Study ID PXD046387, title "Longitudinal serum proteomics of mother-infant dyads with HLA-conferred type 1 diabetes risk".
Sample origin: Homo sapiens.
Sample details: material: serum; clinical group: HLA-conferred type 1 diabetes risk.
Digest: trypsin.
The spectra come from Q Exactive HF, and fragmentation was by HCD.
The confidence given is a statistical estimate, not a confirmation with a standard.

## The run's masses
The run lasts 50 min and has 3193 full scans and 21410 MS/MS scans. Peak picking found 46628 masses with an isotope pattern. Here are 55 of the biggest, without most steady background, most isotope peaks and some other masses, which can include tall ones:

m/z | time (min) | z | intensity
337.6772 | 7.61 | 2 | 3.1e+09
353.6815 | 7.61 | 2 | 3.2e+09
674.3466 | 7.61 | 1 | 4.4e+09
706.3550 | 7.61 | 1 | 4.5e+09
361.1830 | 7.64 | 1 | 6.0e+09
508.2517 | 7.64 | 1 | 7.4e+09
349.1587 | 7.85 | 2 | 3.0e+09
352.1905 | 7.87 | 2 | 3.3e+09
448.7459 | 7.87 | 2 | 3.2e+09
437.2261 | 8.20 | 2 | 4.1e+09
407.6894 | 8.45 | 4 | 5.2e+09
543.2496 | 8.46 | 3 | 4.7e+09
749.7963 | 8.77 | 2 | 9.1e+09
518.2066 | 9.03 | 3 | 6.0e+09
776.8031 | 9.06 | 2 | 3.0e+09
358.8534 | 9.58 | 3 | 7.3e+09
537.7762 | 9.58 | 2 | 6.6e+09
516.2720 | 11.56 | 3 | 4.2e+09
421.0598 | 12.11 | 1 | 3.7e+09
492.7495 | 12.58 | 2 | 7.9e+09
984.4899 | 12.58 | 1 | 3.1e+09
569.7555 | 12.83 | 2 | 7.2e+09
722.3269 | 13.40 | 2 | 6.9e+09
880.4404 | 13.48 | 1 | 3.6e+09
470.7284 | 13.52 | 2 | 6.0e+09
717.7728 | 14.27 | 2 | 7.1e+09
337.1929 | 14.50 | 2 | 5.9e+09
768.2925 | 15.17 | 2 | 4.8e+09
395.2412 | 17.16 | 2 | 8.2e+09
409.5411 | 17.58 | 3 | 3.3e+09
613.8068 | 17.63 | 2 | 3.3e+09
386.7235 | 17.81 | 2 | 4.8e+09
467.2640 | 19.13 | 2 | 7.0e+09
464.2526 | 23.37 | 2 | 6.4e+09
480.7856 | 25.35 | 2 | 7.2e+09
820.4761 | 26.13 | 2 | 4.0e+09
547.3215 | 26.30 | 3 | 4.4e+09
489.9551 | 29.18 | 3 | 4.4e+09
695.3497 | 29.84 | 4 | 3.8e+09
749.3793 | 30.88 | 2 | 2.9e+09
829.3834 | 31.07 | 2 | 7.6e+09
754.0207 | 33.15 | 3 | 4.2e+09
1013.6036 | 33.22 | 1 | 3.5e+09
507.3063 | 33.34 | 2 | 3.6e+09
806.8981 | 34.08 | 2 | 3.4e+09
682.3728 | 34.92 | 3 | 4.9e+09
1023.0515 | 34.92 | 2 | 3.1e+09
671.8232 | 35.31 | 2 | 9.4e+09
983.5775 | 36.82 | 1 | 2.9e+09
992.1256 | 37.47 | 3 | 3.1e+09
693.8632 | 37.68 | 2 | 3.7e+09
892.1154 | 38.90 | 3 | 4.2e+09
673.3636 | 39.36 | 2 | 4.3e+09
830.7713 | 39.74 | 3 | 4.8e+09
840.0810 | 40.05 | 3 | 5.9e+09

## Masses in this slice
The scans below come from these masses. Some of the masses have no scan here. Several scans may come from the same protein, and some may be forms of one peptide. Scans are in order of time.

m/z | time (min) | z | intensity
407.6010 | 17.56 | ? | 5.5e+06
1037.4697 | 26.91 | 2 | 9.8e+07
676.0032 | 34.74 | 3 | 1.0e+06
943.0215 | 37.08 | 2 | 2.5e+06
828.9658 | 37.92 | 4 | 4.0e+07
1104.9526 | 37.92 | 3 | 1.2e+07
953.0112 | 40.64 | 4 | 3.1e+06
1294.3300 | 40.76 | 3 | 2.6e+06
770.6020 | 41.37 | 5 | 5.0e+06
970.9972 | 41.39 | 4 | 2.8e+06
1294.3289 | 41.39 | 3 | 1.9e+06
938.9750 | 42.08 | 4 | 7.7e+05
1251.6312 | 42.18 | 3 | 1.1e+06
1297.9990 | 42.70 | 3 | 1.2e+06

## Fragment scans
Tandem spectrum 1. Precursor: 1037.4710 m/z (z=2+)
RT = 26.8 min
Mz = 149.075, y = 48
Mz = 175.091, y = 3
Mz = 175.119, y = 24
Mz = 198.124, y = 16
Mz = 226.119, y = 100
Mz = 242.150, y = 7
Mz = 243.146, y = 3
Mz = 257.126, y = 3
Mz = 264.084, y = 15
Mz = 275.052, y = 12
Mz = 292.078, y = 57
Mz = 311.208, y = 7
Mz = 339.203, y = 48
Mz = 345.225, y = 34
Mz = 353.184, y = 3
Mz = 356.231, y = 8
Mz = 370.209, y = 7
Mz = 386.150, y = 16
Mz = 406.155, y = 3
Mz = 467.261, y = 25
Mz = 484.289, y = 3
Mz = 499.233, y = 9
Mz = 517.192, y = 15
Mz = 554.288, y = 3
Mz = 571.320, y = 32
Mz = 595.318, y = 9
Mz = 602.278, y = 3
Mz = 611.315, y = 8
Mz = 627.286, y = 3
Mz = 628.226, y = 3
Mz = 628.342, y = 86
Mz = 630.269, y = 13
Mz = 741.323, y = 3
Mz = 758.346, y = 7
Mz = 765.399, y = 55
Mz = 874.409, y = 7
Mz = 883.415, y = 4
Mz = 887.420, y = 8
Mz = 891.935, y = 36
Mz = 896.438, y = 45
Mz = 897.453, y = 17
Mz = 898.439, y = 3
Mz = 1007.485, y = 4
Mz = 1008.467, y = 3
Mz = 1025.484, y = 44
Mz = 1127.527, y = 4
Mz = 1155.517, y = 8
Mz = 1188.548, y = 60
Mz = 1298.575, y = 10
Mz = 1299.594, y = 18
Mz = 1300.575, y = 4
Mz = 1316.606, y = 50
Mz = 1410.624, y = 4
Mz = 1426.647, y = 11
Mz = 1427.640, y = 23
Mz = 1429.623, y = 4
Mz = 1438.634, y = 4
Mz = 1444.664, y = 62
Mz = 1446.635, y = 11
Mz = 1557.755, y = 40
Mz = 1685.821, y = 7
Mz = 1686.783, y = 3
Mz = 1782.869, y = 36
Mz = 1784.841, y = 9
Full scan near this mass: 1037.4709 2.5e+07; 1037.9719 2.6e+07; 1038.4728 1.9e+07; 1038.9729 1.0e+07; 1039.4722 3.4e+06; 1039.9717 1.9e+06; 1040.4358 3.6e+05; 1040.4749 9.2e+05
Top hit: MC(cam)PQLQQYEMHGPEGLR (confident)
Matched peaks: y1 175.12, internal PQ-CO 198.12, internal PQ 226.12, internal QL 242.15, internal QQ 257.13, a2 264.08, b2 292.08, internal PQL 339.20, y3 345.23, internal QLQ 370.21, internal C(cam)PQ 386.15, internal PQLQ 467.26, internal C(cam)PQL 499.23, b4 517.19, y5-NH3 554.29, y5 571.32, internal PQLQQ 595.32, a5 602.28, y6-NH3 611.32, y6 628.34, b5 630.27, y7 765.40, y15-NH3^2+ 883.42, y15^2+ 891.94, y8 896.44, y9-NH3 1008.47, y9 1025.48, y10 1188.55, y11 1316.61, y12-H2O 1426.65, y12-NH3 1427.64, y12 1444.66, y13 1557.76, y14 1685.82, y15 1782.87

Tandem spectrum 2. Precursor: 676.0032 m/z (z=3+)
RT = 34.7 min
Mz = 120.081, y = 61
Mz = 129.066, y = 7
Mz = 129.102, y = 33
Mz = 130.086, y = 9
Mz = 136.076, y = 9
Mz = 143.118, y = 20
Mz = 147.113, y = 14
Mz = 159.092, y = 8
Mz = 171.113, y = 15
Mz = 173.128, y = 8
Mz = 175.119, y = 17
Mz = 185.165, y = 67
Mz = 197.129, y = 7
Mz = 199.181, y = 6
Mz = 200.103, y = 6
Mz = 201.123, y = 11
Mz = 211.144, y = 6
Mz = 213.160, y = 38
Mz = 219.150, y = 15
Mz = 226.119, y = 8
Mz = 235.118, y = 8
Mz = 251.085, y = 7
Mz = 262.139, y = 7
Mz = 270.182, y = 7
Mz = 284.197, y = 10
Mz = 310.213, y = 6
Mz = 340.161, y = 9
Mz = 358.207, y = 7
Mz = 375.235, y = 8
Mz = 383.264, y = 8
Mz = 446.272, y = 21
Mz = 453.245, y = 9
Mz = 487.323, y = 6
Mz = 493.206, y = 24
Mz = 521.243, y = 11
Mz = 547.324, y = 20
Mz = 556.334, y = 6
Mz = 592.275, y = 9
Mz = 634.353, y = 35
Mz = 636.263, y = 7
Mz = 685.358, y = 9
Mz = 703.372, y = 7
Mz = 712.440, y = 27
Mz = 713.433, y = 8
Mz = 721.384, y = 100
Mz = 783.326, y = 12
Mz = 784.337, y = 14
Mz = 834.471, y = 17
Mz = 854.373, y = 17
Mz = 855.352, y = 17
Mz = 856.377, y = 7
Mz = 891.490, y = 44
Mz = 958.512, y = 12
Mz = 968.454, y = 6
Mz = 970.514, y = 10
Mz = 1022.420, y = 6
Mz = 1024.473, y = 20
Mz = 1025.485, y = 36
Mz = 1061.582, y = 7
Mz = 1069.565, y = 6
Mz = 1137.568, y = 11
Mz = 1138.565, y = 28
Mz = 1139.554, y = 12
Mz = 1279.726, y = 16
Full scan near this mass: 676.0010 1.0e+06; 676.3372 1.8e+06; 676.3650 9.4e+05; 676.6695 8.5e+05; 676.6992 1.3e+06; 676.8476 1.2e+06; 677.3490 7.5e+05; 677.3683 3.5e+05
Top hit: AGAFCLSEDAGLGISSTASLR (confident)
Matched peaks: F immonium 120.08, b2 129.07, y1 175.12, b3 200.10, internal LGI 284.20, y3-NH3 358.21, y3 375.24, y4 446.27, y5 547.32, y6 634.35, y7-H2O 703.37, y7 721.38, y8 834.47, y9 891.49, b11 1022.42

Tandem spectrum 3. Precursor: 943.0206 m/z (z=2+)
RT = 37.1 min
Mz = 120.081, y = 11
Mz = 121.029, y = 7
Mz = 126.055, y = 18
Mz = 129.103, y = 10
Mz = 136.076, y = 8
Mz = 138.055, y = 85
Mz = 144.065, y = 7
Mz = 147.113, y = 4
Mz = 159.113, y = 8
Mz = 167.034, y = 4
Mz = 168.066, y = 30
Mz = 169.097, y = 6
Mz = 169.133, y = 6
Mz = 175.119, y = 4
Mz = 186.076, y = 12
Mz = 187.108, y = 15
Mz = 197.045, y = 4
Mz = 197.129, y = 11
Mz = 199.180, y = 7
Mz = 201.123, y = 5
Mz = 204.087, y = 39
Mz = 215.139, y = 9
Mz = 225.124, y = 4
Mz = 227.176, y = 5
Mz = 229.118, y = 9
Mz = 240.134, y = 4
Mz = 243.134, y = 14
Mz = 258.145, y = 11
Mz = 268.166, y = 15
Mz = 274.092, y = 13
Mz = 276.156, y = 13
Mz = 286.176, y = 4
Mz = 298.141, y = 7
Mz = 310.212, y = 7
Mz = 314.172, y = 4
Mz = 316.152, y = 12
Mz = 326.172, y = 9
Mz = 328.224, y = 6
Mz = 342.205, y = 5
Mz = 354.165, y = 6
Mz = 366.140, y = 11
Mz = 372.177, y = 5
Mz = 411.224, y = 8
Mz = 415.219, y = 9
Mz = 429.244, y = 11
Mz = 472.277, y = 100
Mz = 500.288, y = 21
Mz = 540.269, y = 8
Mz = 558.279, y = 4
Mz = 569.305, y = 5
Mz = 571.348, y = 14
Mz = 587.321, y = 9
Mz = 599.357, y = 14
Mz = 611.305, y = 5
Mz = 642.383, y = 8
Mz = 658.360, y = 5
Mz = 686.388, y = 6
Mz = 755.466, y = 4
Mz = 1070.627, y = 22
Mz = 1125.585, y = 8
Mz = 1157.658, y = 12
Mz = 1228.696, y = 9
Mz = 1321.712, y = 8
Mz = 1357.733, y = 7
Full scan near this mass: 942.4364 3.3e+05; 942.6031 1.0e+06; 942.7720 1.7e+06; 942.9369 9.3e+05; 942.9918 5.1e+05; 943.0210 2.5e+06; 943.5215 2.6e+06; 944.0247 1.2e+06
Top hit: VSVQ(deam)LEASPAFLAVPVEK (confident)
Matched peaks: F immonium 120.08, y1-H2O 129.10, y1 147.11, a2 159.11, b2-H2O 169.10, b2 187.11, y2-H2O 258.15, b3-H2O 268.17, y2 276.16, b3 286.18, internal SVQ(deam)-H2O 298.14, internal LEA 314.17, internal SVQ(deam) 316.15, internal PVE 326.17, internal VQ(deam)L 342.21, internal Q(deam)LE-H2O 354.17, internal Q(deam)LE 372.18, b4 415.22, y4 472.28, internal PAFLA 500.29, y5 571.35, internal PAFLAV 599.36, y6 642.38, y7 755.47, y10 1070.63, y11 1157.66, y12 1228.70, y13 1357.73

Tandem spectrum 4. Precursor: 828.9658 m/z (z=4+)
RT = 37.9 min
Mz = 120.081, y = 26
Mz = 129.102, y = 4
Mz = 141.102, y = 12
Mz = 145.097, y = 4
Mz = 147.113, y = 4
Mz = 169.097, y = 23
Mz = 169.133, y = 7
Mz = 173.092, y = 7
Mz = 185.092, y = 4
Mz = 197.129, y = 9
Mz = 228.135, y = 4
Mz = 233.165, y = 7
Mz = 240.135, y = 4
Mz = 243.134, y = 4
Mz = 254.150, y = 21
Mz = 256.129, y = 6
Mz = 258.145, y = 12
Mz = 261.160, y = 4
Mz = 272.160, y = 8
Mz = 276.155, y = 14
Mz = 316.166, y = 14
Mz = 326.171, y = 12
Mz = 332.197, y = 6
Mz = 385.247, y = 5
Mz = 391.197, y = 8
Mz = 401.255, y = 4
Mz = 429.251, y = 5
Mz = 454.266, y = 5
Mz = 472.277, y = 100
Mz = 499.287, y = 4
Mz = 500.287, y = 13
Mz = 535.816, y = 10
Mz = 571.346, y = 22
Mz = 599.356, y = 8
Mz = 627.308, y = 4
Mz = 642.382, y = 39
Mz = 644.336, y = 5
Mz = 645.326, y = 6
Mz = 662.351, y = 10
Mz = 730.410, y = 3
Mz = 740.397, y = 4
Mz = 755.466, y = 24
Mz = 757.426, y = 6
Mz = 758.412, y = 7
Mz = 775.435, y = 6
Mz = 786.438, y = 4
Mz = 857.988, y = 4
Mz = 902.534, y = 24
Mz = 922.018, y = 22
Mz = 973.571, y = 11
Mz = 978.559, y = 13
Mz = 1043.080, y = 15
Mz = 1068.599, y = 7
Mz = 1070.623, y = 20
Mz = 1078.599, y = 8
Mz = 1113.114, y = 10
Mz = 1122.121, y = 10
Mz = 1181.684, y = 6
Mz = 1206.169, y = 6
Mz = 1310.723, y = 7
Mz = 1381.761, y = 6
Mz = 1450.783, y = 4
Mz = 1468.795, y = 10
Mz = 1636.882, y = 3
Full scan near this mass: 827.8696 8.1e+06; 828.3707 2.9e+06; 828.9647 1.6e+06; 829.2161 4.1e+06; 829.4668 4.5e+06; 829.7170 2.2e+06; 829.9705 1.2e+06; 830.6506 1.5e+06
Relative to scan 3, this peptide measures about 1427.81 Da heavier. Recurring here: scan 3's y1, y2, y4, y5, y6, y7 and y10.
Top hit: ATVLNYLPKC(cam)IRVSVQLEASPAFLAVPVEK (confident)
Matched peaks: F immonium 120.08, y1-H2O 129.10, internal PA-CO 141.10, a2 145.10, y1 147.11, internal PA 169.10, internal VP-CO 169.13, b2 173.09, internal SP 185.09, internal VP 197.13, internal LN 228.14, internal FL-CO 233.17, internal LE 243.13, b3-H2O 254.15, internal ASP 256.13, y2-H2O 258.15, internal FL 261.16, b3 272.16, y2 276.16, internal PAF 316.17, internal PVE 326.17, internal AFL 332.20, b4 385.25, internal LNY 391.20, internal PAFL 429.25, y4-H2O 454.27, y4 472.28, b5 499.29, internal PAFLA 500.29, y10^2+ 535.82, y5 571.35, internal PAFLAV 599.36, y6 642.38, b6-H2O 644.34, b6-NH3 645.33, b6 662.35, y7 755.47, b7-H2O 757.43, b7-NH3 758.41, b7 775.44, b15^2+ 857.99, y8 902.53, b16^2+ 922.02, y9 973.57, b17^2+ 978.56, b18^2+ 1043.08, y20-NH3^2+ 1068.60, y10 1070.62, b19^2+ 1078.60, b20-H2O^2+ 1113.11, b20^2+ 1122.12, b22^2+ 1206.17

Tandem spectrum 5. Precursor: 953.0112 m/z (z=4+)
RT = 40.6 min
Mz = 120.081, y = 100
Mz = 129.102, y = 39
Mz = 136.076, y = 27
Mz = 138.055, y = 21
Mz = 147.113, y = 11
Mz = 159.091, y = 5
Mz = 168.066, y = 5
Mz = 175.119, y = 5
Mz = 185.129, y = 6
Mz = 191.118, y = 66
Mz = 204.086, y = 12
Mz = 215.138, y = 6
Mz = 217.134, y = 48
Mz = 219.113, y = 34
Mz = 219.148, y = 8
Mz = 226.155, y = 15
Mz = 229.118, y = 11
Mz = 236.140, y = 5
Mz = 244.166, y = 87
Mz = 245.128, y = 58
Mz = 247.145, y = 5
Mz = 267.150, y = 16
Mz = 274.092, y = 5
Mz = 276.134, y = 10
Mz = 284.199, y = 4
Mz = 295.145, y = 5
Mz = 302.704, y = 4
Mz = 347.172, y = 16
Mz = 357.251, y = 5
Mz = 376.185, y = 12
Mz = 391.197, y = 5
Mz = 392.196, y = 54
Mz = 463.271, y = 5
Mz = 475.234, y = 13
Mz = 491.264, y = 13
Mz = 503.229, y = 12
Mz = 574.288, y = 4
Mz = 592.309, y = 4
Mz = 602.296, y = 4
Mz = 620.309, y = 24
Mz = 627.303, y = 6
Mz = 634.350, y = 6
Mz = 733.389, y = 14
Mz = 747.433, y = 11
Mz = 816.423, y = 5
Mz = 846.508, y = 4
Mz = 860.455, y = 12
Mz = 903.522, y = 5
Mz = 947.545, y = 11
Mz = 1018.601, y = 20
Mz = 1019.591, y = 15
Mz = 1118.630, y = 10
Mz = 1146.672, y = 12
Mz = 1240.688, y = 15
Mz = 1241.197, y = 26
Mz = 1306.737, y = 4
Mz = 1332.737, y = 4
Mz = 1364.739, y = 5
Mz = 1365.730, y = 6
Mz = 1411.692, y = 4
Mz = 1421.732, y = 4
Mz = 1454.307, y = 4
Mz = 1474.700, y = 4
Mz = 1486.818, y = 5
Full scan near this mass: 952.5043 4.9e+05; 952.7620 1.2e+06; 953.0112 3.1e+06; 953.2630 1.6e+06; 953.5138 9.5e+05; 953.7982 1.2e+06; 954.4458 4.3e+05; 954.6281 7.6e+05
Top hit: AFQPFFVELTM(ox)PYSVIRGEAFTLKATVLNYLPK as its M+2 isotope (fairly confident)
Matched peaks: F immonium 120.08, y1-H2O 129.10, Y immonium 136.08, y1 147.11, a2 191.12, internal LT 215.14, internal PF-CO 217.13, b2 219.11, internal FV-CO 219.15, y2-H2O 226.16, internal VE 229.12, y2 244.17, internal PF 245.13, internal FV 247.15, internal FF-CO 267.15, internal FQ 276.13, internal FF 295.15, b3 347.17, y3 357.25, internal FVE 376.19, internal LNY 391.20, internal PFF 392.20, internal PFFV 491.26, internal PFFVE 620.31, y5 634.35, internal PFFVEL 733.39, y6 747.43, y7 846.51, y8 947.55, y9 1018.60, y10 1146.67, y22^2+ 1240.69, y22^2+ 13C 1241.20, y24-CH4SO^2+ 1332.74, y24^2+ 1364.74, b25-H2O^2+ 1421.73

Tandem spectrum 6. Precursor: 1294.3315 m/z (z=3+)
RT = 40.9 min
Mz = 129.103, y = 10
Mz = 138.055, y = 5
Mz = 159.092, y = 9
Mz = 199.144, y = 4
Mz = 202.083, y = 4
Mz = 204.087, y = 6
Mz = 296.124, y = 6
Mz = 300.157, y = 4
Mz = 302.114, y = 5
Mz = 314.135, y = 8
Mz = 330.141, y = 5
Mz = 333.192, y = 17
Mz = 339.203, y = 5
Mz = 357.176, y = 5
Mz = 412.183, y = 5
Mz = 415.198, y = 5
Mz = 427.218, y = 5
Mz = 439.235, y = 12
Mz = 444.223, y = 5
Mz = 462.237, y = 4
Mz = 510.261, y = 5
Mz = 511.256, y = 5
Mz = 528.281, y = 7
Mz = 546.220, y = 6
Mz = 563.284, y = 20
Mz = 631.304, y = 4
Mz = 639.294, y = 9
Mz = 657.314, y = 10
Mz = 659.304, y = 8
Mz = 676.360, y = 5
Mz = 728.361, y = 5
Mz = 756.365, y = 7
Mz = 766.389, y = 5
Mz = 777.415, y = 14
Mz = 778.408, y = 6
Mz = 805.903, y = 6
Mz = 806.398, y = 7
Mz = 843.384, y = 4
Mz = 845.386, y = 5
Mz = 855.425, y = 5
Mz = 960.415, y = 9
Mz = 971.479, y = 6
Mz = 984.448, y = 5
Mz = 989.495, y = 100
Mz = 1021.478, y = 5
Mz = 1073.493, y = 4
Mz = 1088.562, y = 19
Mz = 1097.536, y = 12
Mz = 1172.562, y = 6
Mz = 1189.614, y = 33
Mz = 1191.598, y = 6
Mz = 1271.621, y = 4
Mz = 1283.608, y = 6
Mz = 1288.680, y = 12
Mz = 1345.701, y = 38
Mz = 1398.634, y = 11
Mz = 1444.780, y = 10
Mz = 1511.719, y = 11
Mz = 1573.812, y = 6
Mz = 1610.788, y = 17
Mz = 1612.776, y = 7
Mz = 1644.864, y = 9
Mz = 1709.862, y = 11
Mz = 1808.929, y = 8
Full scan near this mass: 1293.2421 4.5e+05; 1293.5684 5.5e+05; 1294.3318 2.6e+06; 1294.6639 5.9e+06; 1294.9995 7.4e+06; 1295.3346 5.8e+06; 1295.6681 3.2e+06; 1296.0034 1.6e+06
Top hit: KYFPETW(diox)IWDLVVVNSAGVAEVGVTVPDTITEWK (fairly confident)
Matched peaks: y1-H2O 129.10, W immonium 159.09, internal VV 199.14, internal NS 202.08, internal PDT-H2O 296.12, internal VAE 300.16, internal WD 302.11, internal PDT 314.14, internal NSAG 330.14, y2 333.19, internal GVAE 357.18, internal IWD 415.20, internal PDTI 427.22, b3 439.24, y3-H2O 444.22, y3 462.24, internal IWDL 528.28, internal PETW(diox) 546.22, y4 563.28, internal PDTITE 657.31, internal PETW(diox)I 659.30, b11^2+ 756.37, y6 777.42, y14-H2O^2+ 778.41, b12^2+ 805.90, b12^2+ 13C 806.40, internal PETW(diox)IW 845.39, b13^2+ 855.43, y8-H2O 971.48, b7 984.45, y8 989.50, y9 1088.56, b8 1097.54, y10 1189.61, b9 1283.61, y11 1288.68, y12 1345.70, b10 1398.63, y13 1444.78, b11 1511.72, y14 1573.81, b12 1610.79, y15 1644.86, b13 1709.86, b14 1808.93

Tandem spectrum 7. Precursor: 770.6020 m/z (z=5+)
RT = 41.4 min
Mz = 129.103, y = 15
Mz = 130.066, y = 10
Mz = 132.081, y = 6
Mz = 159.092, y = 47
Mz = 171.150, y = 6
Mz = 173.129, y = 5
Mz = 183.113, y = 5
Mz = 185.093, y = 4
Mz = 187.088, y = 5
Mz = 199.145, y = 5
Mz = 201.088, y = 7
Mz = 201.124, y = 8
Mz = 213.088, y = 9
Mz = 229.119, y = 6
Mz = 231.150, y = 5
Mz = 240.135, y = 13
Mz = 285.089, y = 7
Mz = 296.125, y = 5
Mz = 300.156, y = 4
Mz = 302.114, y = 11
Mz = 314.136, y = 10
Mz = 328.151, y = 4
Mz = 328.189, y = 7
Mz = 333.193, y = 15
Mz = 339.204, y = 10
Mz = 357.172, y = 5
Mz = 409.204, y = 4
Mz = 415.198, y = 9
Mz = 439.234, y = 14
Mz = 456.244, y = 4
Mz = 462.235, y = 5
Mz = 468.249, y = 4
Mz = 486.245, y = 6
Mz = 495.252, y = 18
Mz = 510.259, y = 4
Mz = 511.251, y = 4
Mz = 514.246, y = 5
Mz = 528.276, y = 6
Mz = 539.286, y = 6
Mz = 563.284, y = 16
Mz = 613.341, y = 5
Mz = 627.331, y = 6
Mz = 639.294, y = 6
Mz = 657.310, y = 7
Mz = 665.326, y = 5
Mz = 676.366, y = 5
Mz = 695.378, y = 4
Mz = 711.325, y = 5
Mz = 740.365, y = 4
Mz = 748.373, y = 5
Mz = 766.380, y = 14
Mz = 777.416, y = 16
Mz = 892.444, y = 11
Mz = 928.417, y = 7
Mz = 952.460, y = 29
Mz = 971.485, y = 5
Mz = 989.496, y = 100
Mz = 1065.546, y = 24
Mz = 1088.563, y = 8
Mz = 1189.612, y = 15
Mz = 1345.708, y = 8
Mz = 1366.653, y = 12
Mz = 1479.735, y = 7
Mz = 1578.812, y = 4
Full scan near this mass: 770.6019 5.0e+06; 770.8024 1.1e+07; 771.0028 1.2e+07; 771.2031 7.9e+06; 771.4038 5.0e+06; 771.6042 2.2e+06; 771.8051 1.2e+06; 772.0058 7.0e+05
Relative to scan 6, the neutral mass is about 32.00 Da lighter. Recurring here: scan 6's y2, y3, y4, y6, y8, y9, y10 and y12. Moved by the same mass, divided by the ion's charge: that scan's b7 to 952.46, b8 to 1065.55, b10 to 1366.65, b11 to 1479.74, b11^2+ to 740.37.
Top hit: KYFPETWIWDLVVVNSAGVAEVGVTVPDTITEWK (confident)
Matched peaks: y1-H2O 129.10, W immonium 159.09, internal VV-CO 171.15, internal VT-CO 173.13, internal VT-H2O 183.11, internal PD-CO 185.09, internal VV 199.15, internal AE 201.09, internal VT 201.12, internal PD 213.09, internal DL 229.12, internal PDT-H2O 296.13, internal VAE 300.16, internal WD 302.11, internal PDT 314.14, internal PET 328.15, internal DLV 328.19, y2 333.19, internal IWD 415.20, b3 439.23, y3 462.24, y8-H2O^2+ 486.25, y8^2+ 495.25, y4 563.28, internal PDTITE 657.31, b5 665.33, y5 676.37, b11^2+ 740.37, b6-H2O 748.37, b6 766.38, y6 777.42, y7 892.44, b7 952.46, y8-H2O 971.49, y8 989.50, b8 1065.55, y9 1088.56, y10 1189.61, y12 1345.71, b10 1366.65, b11 1479.74, b12 1578.81

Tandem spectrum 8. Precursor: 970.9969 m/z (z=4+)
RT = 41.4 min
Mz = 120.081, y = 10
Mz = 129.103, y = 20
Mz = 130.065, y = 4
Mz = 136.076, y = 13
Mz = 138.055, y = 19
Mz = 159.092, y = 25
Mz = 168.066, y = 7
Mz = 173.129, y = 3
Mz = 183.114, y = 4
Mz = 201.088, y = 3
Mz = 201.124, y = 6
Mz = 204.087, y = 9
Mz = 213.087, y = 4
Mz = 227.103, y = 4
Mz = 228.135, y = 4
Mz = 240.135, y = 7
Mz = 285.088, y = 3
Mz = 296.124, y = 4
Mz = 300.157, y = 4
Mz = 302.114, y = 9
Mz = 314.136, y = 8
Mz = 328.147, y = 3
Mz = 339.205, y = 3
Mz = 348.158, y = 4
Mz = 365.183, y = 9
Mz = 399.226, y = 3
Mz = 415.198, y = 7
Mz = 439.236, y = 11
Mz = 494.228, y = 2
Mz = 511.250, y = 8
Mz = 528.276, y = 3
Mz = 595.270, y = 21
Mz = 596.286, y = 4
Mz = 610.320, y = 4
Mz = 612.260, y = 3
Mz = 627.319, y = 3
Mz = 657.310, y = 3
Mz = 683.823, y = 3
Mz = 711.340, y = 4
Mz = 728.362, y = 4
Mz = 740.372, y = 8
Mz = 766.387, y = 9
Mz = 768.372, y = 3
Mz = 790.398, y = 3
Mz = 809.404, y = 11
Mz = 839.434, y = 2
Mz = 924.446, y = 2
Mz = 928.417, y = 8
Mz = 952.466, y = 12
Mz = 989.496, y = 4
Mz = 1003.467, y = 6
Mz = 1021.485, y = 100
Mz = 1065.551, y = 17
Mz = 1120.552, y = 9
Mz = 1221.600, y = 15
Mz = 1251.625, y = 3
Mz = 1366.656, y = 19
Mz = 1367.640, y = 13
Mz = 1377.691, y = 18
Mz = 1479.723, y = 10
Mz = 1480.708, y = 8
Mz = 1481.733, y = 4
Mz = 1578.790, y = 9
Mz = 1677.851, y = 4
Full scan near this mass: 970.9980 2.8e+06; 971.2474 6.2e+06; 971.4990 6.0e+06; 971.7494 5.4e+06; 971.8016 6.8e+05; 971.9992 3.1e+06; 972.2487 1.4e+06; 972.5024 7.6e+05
Against scan 7, this peptide measures about 31.98 Da heavier. The peaks in common include scan 7's b3, b6, b7, b8, b10, b11, b11^2+ and b12. Shifted by that mass: scan 7's y2 to 365.18, y3 to 494.23, y4 to 595.27, y6 to 809.40, y7 to 924.45.
Top hit: KYFPETWIWDLVVVNSAGVAEVGVTVPDTITEW(diox)K (fairly confident)
Matched peaks: F immonium 120.08, y1-H2O 129.10, Y immonium 136.08, W immonium 159.09, internal VT-CO 173.13, internal VT-H2O 183.11, internal AE 201.09, internal VT 201.12, internal PD 213.09, internal PE 227.10, internal AGV 228.14, internal PDT-H2O 296.12, internal VAE 300.16, internal WD 302.11, internal PDT 314.14, y2-NH3 348.16, y2 365.18, internal VAEV 399.23, internal IWD 415.20, b3 439.24, y3 494.23, y8^2+ 511.25, y4 595.27, internal PETWI 627.32, internal PDTITE 657.31, b10^2+ 683.82, b11^2+ 740.37, b6 766.39, y6 809.40, b13^2+ 839.43, y7 924.45, b7 952.47, b16^2+ 989.50, y8-H2O 1003.47, y8 1021.49, b8 1065.55, y9 1120.55, y10 1221.60, b9 1251.63, b10 1366.66, y12 1377.69, b11 1479.72, b12 1578.79, b13 1677.85

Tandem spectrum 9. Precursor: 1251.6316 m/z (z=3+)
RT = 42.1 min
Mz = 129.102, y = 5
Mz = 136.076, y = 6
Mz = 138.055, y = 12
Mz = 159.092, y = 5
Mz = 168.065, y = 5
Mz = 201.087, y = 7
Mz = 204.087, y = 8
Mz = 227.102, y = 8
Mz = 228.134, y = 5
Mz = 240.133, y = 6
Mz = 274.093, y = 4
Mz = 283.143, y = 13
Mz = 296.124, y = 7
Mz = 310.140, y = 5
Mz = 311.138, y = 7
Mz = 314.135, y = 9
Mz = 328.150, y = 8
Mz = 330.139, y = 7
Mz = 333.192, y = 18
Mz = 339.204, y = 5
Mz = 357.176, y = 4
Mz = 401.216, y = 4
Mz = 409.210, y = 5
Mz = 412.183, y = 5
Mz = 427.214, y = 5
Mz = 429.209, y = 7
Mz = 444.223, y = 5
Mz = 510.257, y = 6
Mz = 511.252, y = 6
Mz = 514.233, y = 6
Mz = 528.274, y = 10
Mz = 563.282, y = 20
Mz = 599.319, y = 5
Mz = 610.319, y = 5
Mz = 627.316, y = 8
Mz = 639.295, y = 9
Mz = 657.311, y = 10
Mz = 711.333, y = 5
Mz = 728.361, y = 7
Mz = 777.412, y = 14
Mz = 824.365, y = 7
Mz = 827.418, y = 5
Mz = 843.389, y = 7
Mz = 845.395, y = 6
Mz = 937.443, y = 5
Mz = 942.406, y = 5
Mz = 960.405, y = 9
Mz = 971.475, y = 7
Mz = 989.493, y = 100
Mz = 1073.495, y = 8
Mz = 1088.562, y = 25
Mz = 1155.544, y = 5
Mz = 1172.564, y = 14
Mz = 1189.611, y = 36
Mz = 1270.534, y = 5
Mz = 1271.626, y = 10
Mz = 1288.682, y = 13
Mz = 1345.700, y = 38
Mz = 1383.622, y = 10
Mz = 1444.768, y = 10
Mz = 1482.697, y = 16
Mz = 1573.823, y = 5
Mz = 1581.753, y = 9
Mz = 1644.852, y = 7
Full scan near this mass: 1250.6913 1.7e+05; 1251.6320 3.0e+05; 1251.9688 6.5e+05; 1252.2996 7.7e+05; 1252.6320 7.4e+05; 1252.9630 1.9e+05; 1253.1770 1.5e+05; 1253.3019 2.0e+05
Relative to scan 6, this peptide measures about 128.10 Da lighter. Recurring here: scan 6's y8, y9, y10, y11, y12, y13, y14 and y15. Moved by the same mass: that scan's b3 to 311.14 (b2 here), b10 to 1270.53 (b9 here), b11 to 1383.62 (b10 here), b12 to 1482.70 (b11 here), b13 to 1581.75 (b12 here).
Top hit: YFPETWIW(diox)DLVVVNSAGVAEVGVTVPDTITEWK (fairly confident)
Matched peaks: y1-H2O 129.10, Y immonium 136.08, W immonium 159.09, internal AE 201.09, internal PE 227.10, internal AGV 228.13, a2 283.14, internal PDT-H2O 296.12, internal PET-H2O 310.14, b2 311.14, internal PDT 314.14, internal PET 328.15, internal NSAG 330.14, y2 333.19, internal GVAE 357.18, internal TWI 401.22, y3-H2O 444.22, internal PETW 514.23, y4 563.28, internal PETWI 627.32, internal PDTITE 657.31, y6 777.41, b6 824.37, b7 937.44, y8-H2O 971.48, y8 989.49, y9 1088.56, y10 1189.61, b9 1270.53, y11 1288.68, y12 1345.70, b10 1383.62, y13 1444.77, b11 1482.70, y14 1573.82, b12 1581.75, y15 1644.85

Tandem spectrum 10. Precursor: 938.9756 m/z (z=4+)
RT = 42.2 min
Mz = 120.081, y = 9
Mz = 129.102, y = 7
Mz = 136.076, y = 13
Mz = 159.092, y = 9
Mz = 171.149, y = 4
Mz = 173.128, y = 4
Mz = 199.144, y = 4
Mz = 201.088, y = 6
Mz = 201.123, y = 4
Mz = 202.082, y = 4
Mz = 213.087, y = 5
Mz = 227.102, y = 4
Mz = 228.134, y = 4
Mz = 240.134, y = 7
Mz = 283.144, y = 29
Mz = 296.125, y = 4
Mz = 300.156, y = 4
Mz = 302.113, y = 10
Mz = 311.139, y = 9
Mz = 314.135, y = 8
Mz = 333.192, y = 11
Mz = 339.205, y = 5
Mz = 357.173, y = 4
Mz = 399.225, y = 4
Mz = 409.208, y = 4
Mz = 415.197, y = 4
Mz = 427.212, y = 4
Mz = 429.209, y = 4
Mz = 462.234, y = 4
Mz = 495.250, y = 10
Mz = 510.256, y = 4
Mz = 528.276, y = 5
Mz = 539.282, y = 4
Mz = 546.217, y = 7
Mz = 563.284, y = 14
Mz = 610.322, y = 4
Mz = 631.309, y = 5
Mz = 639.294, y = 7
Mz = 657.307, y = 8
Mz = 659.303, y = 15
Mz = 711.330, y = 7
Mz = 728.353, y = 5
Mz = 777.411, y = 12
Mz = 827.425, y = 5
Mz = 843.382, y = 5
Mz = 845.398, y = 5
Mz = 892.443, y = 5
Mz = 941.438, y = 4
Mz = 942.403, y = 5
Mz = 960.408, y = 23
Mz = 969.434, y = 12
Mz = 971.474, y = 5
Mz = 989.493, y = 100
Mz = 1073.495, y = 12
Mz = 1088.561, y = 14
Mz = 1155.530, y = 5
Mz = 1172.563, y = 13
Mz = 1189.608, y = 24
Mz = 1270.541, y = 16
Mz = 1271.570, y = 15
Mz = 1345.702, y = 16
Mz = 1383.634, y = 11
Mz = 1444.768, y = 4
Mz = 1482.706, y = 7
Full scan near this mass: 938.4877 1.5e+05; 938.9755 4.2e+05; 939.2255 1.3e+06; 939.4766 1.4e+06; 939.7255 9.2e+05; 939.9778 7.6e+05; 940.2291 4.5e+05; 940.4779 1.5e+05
Same neutral mass as scan 9, in a different charge state and at about the same time. A modification may sit on another residue here, which would move the fragments between the two sites. The peaks in common include scan 9's y2, y4, y6, y8, y9, y10, y12 and y13.
Top hit: YFPETW(diox)IWDLVVVNSAGVAEVGVTVPDTITEWK (leaning)
Matched peaks: F immonium 120.08, y1-H2O 129.10, Y immonium 136.08, W immonium 159.09, internal VV-CO 171.15, internal VT-CO 173.13, internal VV 199.14, internal AE 201.09, internal VT 201.12, internal NS 202.08, internal PD 213.09, internal PE 227.10, internal AGV 228.13, a2 283.14, internal PDT-H2O 296.13, internal VAE 300.16, internal WD 302.11, b2 311.14, internal PDT 314.14, y2 333.19, internal VAEV 399.23, internal IWD 415.20, y3 462.23, y8^2+ 495.25, internal PETW(diox) 546.22, y4 563.28, internal PDTITE 657.31, internal PETW(diox)I 659.30, y6 777.41, y7 892.44, a7 941.44, b7 969.43, y8-H2O 971.47, y8 989.49, y9 1088.56, y10 1189.61, b9 1270.54, y12 1345.70, b10 1383.63, y13 1444.77, b11 1482.71

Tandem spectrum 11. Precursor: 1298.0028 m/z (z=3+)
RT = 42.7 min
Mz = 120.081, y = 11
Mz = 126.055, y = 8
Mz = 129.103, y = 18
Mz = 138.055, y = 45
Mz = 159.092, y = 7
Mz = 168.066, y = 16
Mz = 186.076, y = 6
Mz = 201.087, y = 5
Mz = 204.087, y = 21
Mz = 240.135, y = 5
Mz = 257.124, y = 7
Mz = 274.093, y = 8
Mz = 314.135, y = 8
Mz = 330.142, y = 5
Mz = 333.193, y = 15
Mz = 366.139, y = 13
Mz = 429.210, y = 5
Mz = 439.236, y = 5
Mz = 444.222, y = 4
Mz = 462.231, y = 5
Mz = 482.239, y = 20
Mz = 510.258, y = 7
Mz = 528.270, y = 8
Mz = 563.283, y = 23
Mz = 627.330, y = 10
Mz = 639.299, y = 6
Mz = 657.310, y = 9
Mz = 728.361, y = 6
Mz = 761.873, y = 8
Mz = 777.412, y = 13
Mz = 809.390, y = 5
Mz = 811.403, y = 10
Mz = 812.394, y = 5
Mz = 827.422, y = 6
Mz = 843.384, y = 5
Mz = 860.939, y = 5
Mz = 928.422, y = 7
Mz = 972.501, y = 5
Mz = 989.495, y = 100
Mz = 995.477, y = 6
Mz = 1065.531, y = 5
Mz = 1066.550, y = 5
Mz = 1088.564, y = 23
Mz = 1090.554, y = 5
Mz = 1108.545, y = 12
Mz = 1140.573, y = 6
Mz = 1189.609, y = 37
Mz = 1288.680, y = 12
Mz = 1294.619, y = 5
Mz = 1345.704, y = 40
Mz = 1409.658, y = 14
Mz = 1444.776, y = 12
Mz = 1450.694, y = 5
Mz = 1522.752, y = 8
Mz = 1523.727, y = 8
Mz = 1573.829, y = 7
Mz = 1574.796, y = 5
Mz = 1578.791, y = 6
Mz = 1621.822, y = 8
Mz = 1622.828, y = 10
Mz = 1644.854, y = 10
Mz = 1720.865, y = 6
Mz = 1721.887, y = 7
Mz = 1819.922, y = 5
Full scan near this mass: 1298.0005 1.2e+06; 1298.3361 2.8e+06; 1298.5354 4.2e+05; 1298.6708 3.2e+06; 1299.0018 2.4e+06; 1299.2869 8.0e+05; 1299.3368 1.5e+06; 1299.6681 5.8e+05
Top hit: unknown

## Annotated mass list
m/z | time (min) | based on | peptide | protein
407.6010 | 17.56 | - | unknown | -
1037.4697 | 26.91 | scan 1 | MC(cam)PQLQQYEMHGPEGLR | A2M
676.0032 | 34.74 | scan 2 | AGAFCLSEDAGLGISSTASLR | A2M (or a close relative)
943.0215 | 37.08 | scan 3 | VSVQ(deam)LEASPAFLAVPVEK | A2M
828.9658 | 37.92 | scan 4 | ATVLNYLPKC(cam)IRVSVQLEASPAFLAVPVEK | A2M
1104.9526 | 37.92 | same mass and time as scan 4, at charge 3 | ATVLNYLPKC(cam)IRVSVQLEASPAFLAVPVEK | A2M
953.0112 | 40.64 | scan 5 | AFQPFFVELTM(ox)PYSVIRGEAFTLKATVLNYLPK as its M+2 isotope | A2M
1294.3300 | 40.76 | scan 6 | KYFPETW(diox)IWDLVVVNSAGVAEVGVTVPDTITEWK | A2M
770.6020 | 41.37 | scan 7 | KYFPETWIWDLVVVNSAGVAEVGVTVPDTITEWK | A2M
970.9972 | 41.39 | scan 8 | KYFPETWIWDLVVVNSAGVAEVGVTVPDTITEW(diox)K | A2M
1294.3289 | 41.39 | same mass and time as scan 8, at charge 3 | KYFPETWIWDLVVVNSAGVAEVGVTVPDTITEW(diox)K | A2M
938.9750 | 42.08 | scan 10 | YFPETW(diox)IWDLVVVNSAGVAEVGVTVPDTITEWK (uncertain) | A2M, if the peptide is right
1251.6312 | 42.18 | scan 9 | YFPETWIW(diox)DLVVVNSAGVAEVGVTVPDTITEWK | A2M
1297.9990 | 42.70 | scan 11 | unknown | -

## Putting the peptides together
- Scans 1, 2, 3, 4, 5, 6, 7, 8 and 9: 7 peptides of Alpha-2-macroglobulin (A2M, P01023). These scans cover residues 688-704 and 733-841 of its 1474 residues. 1 of the peptides could also come from a close relative. Scan 10 may belong here too.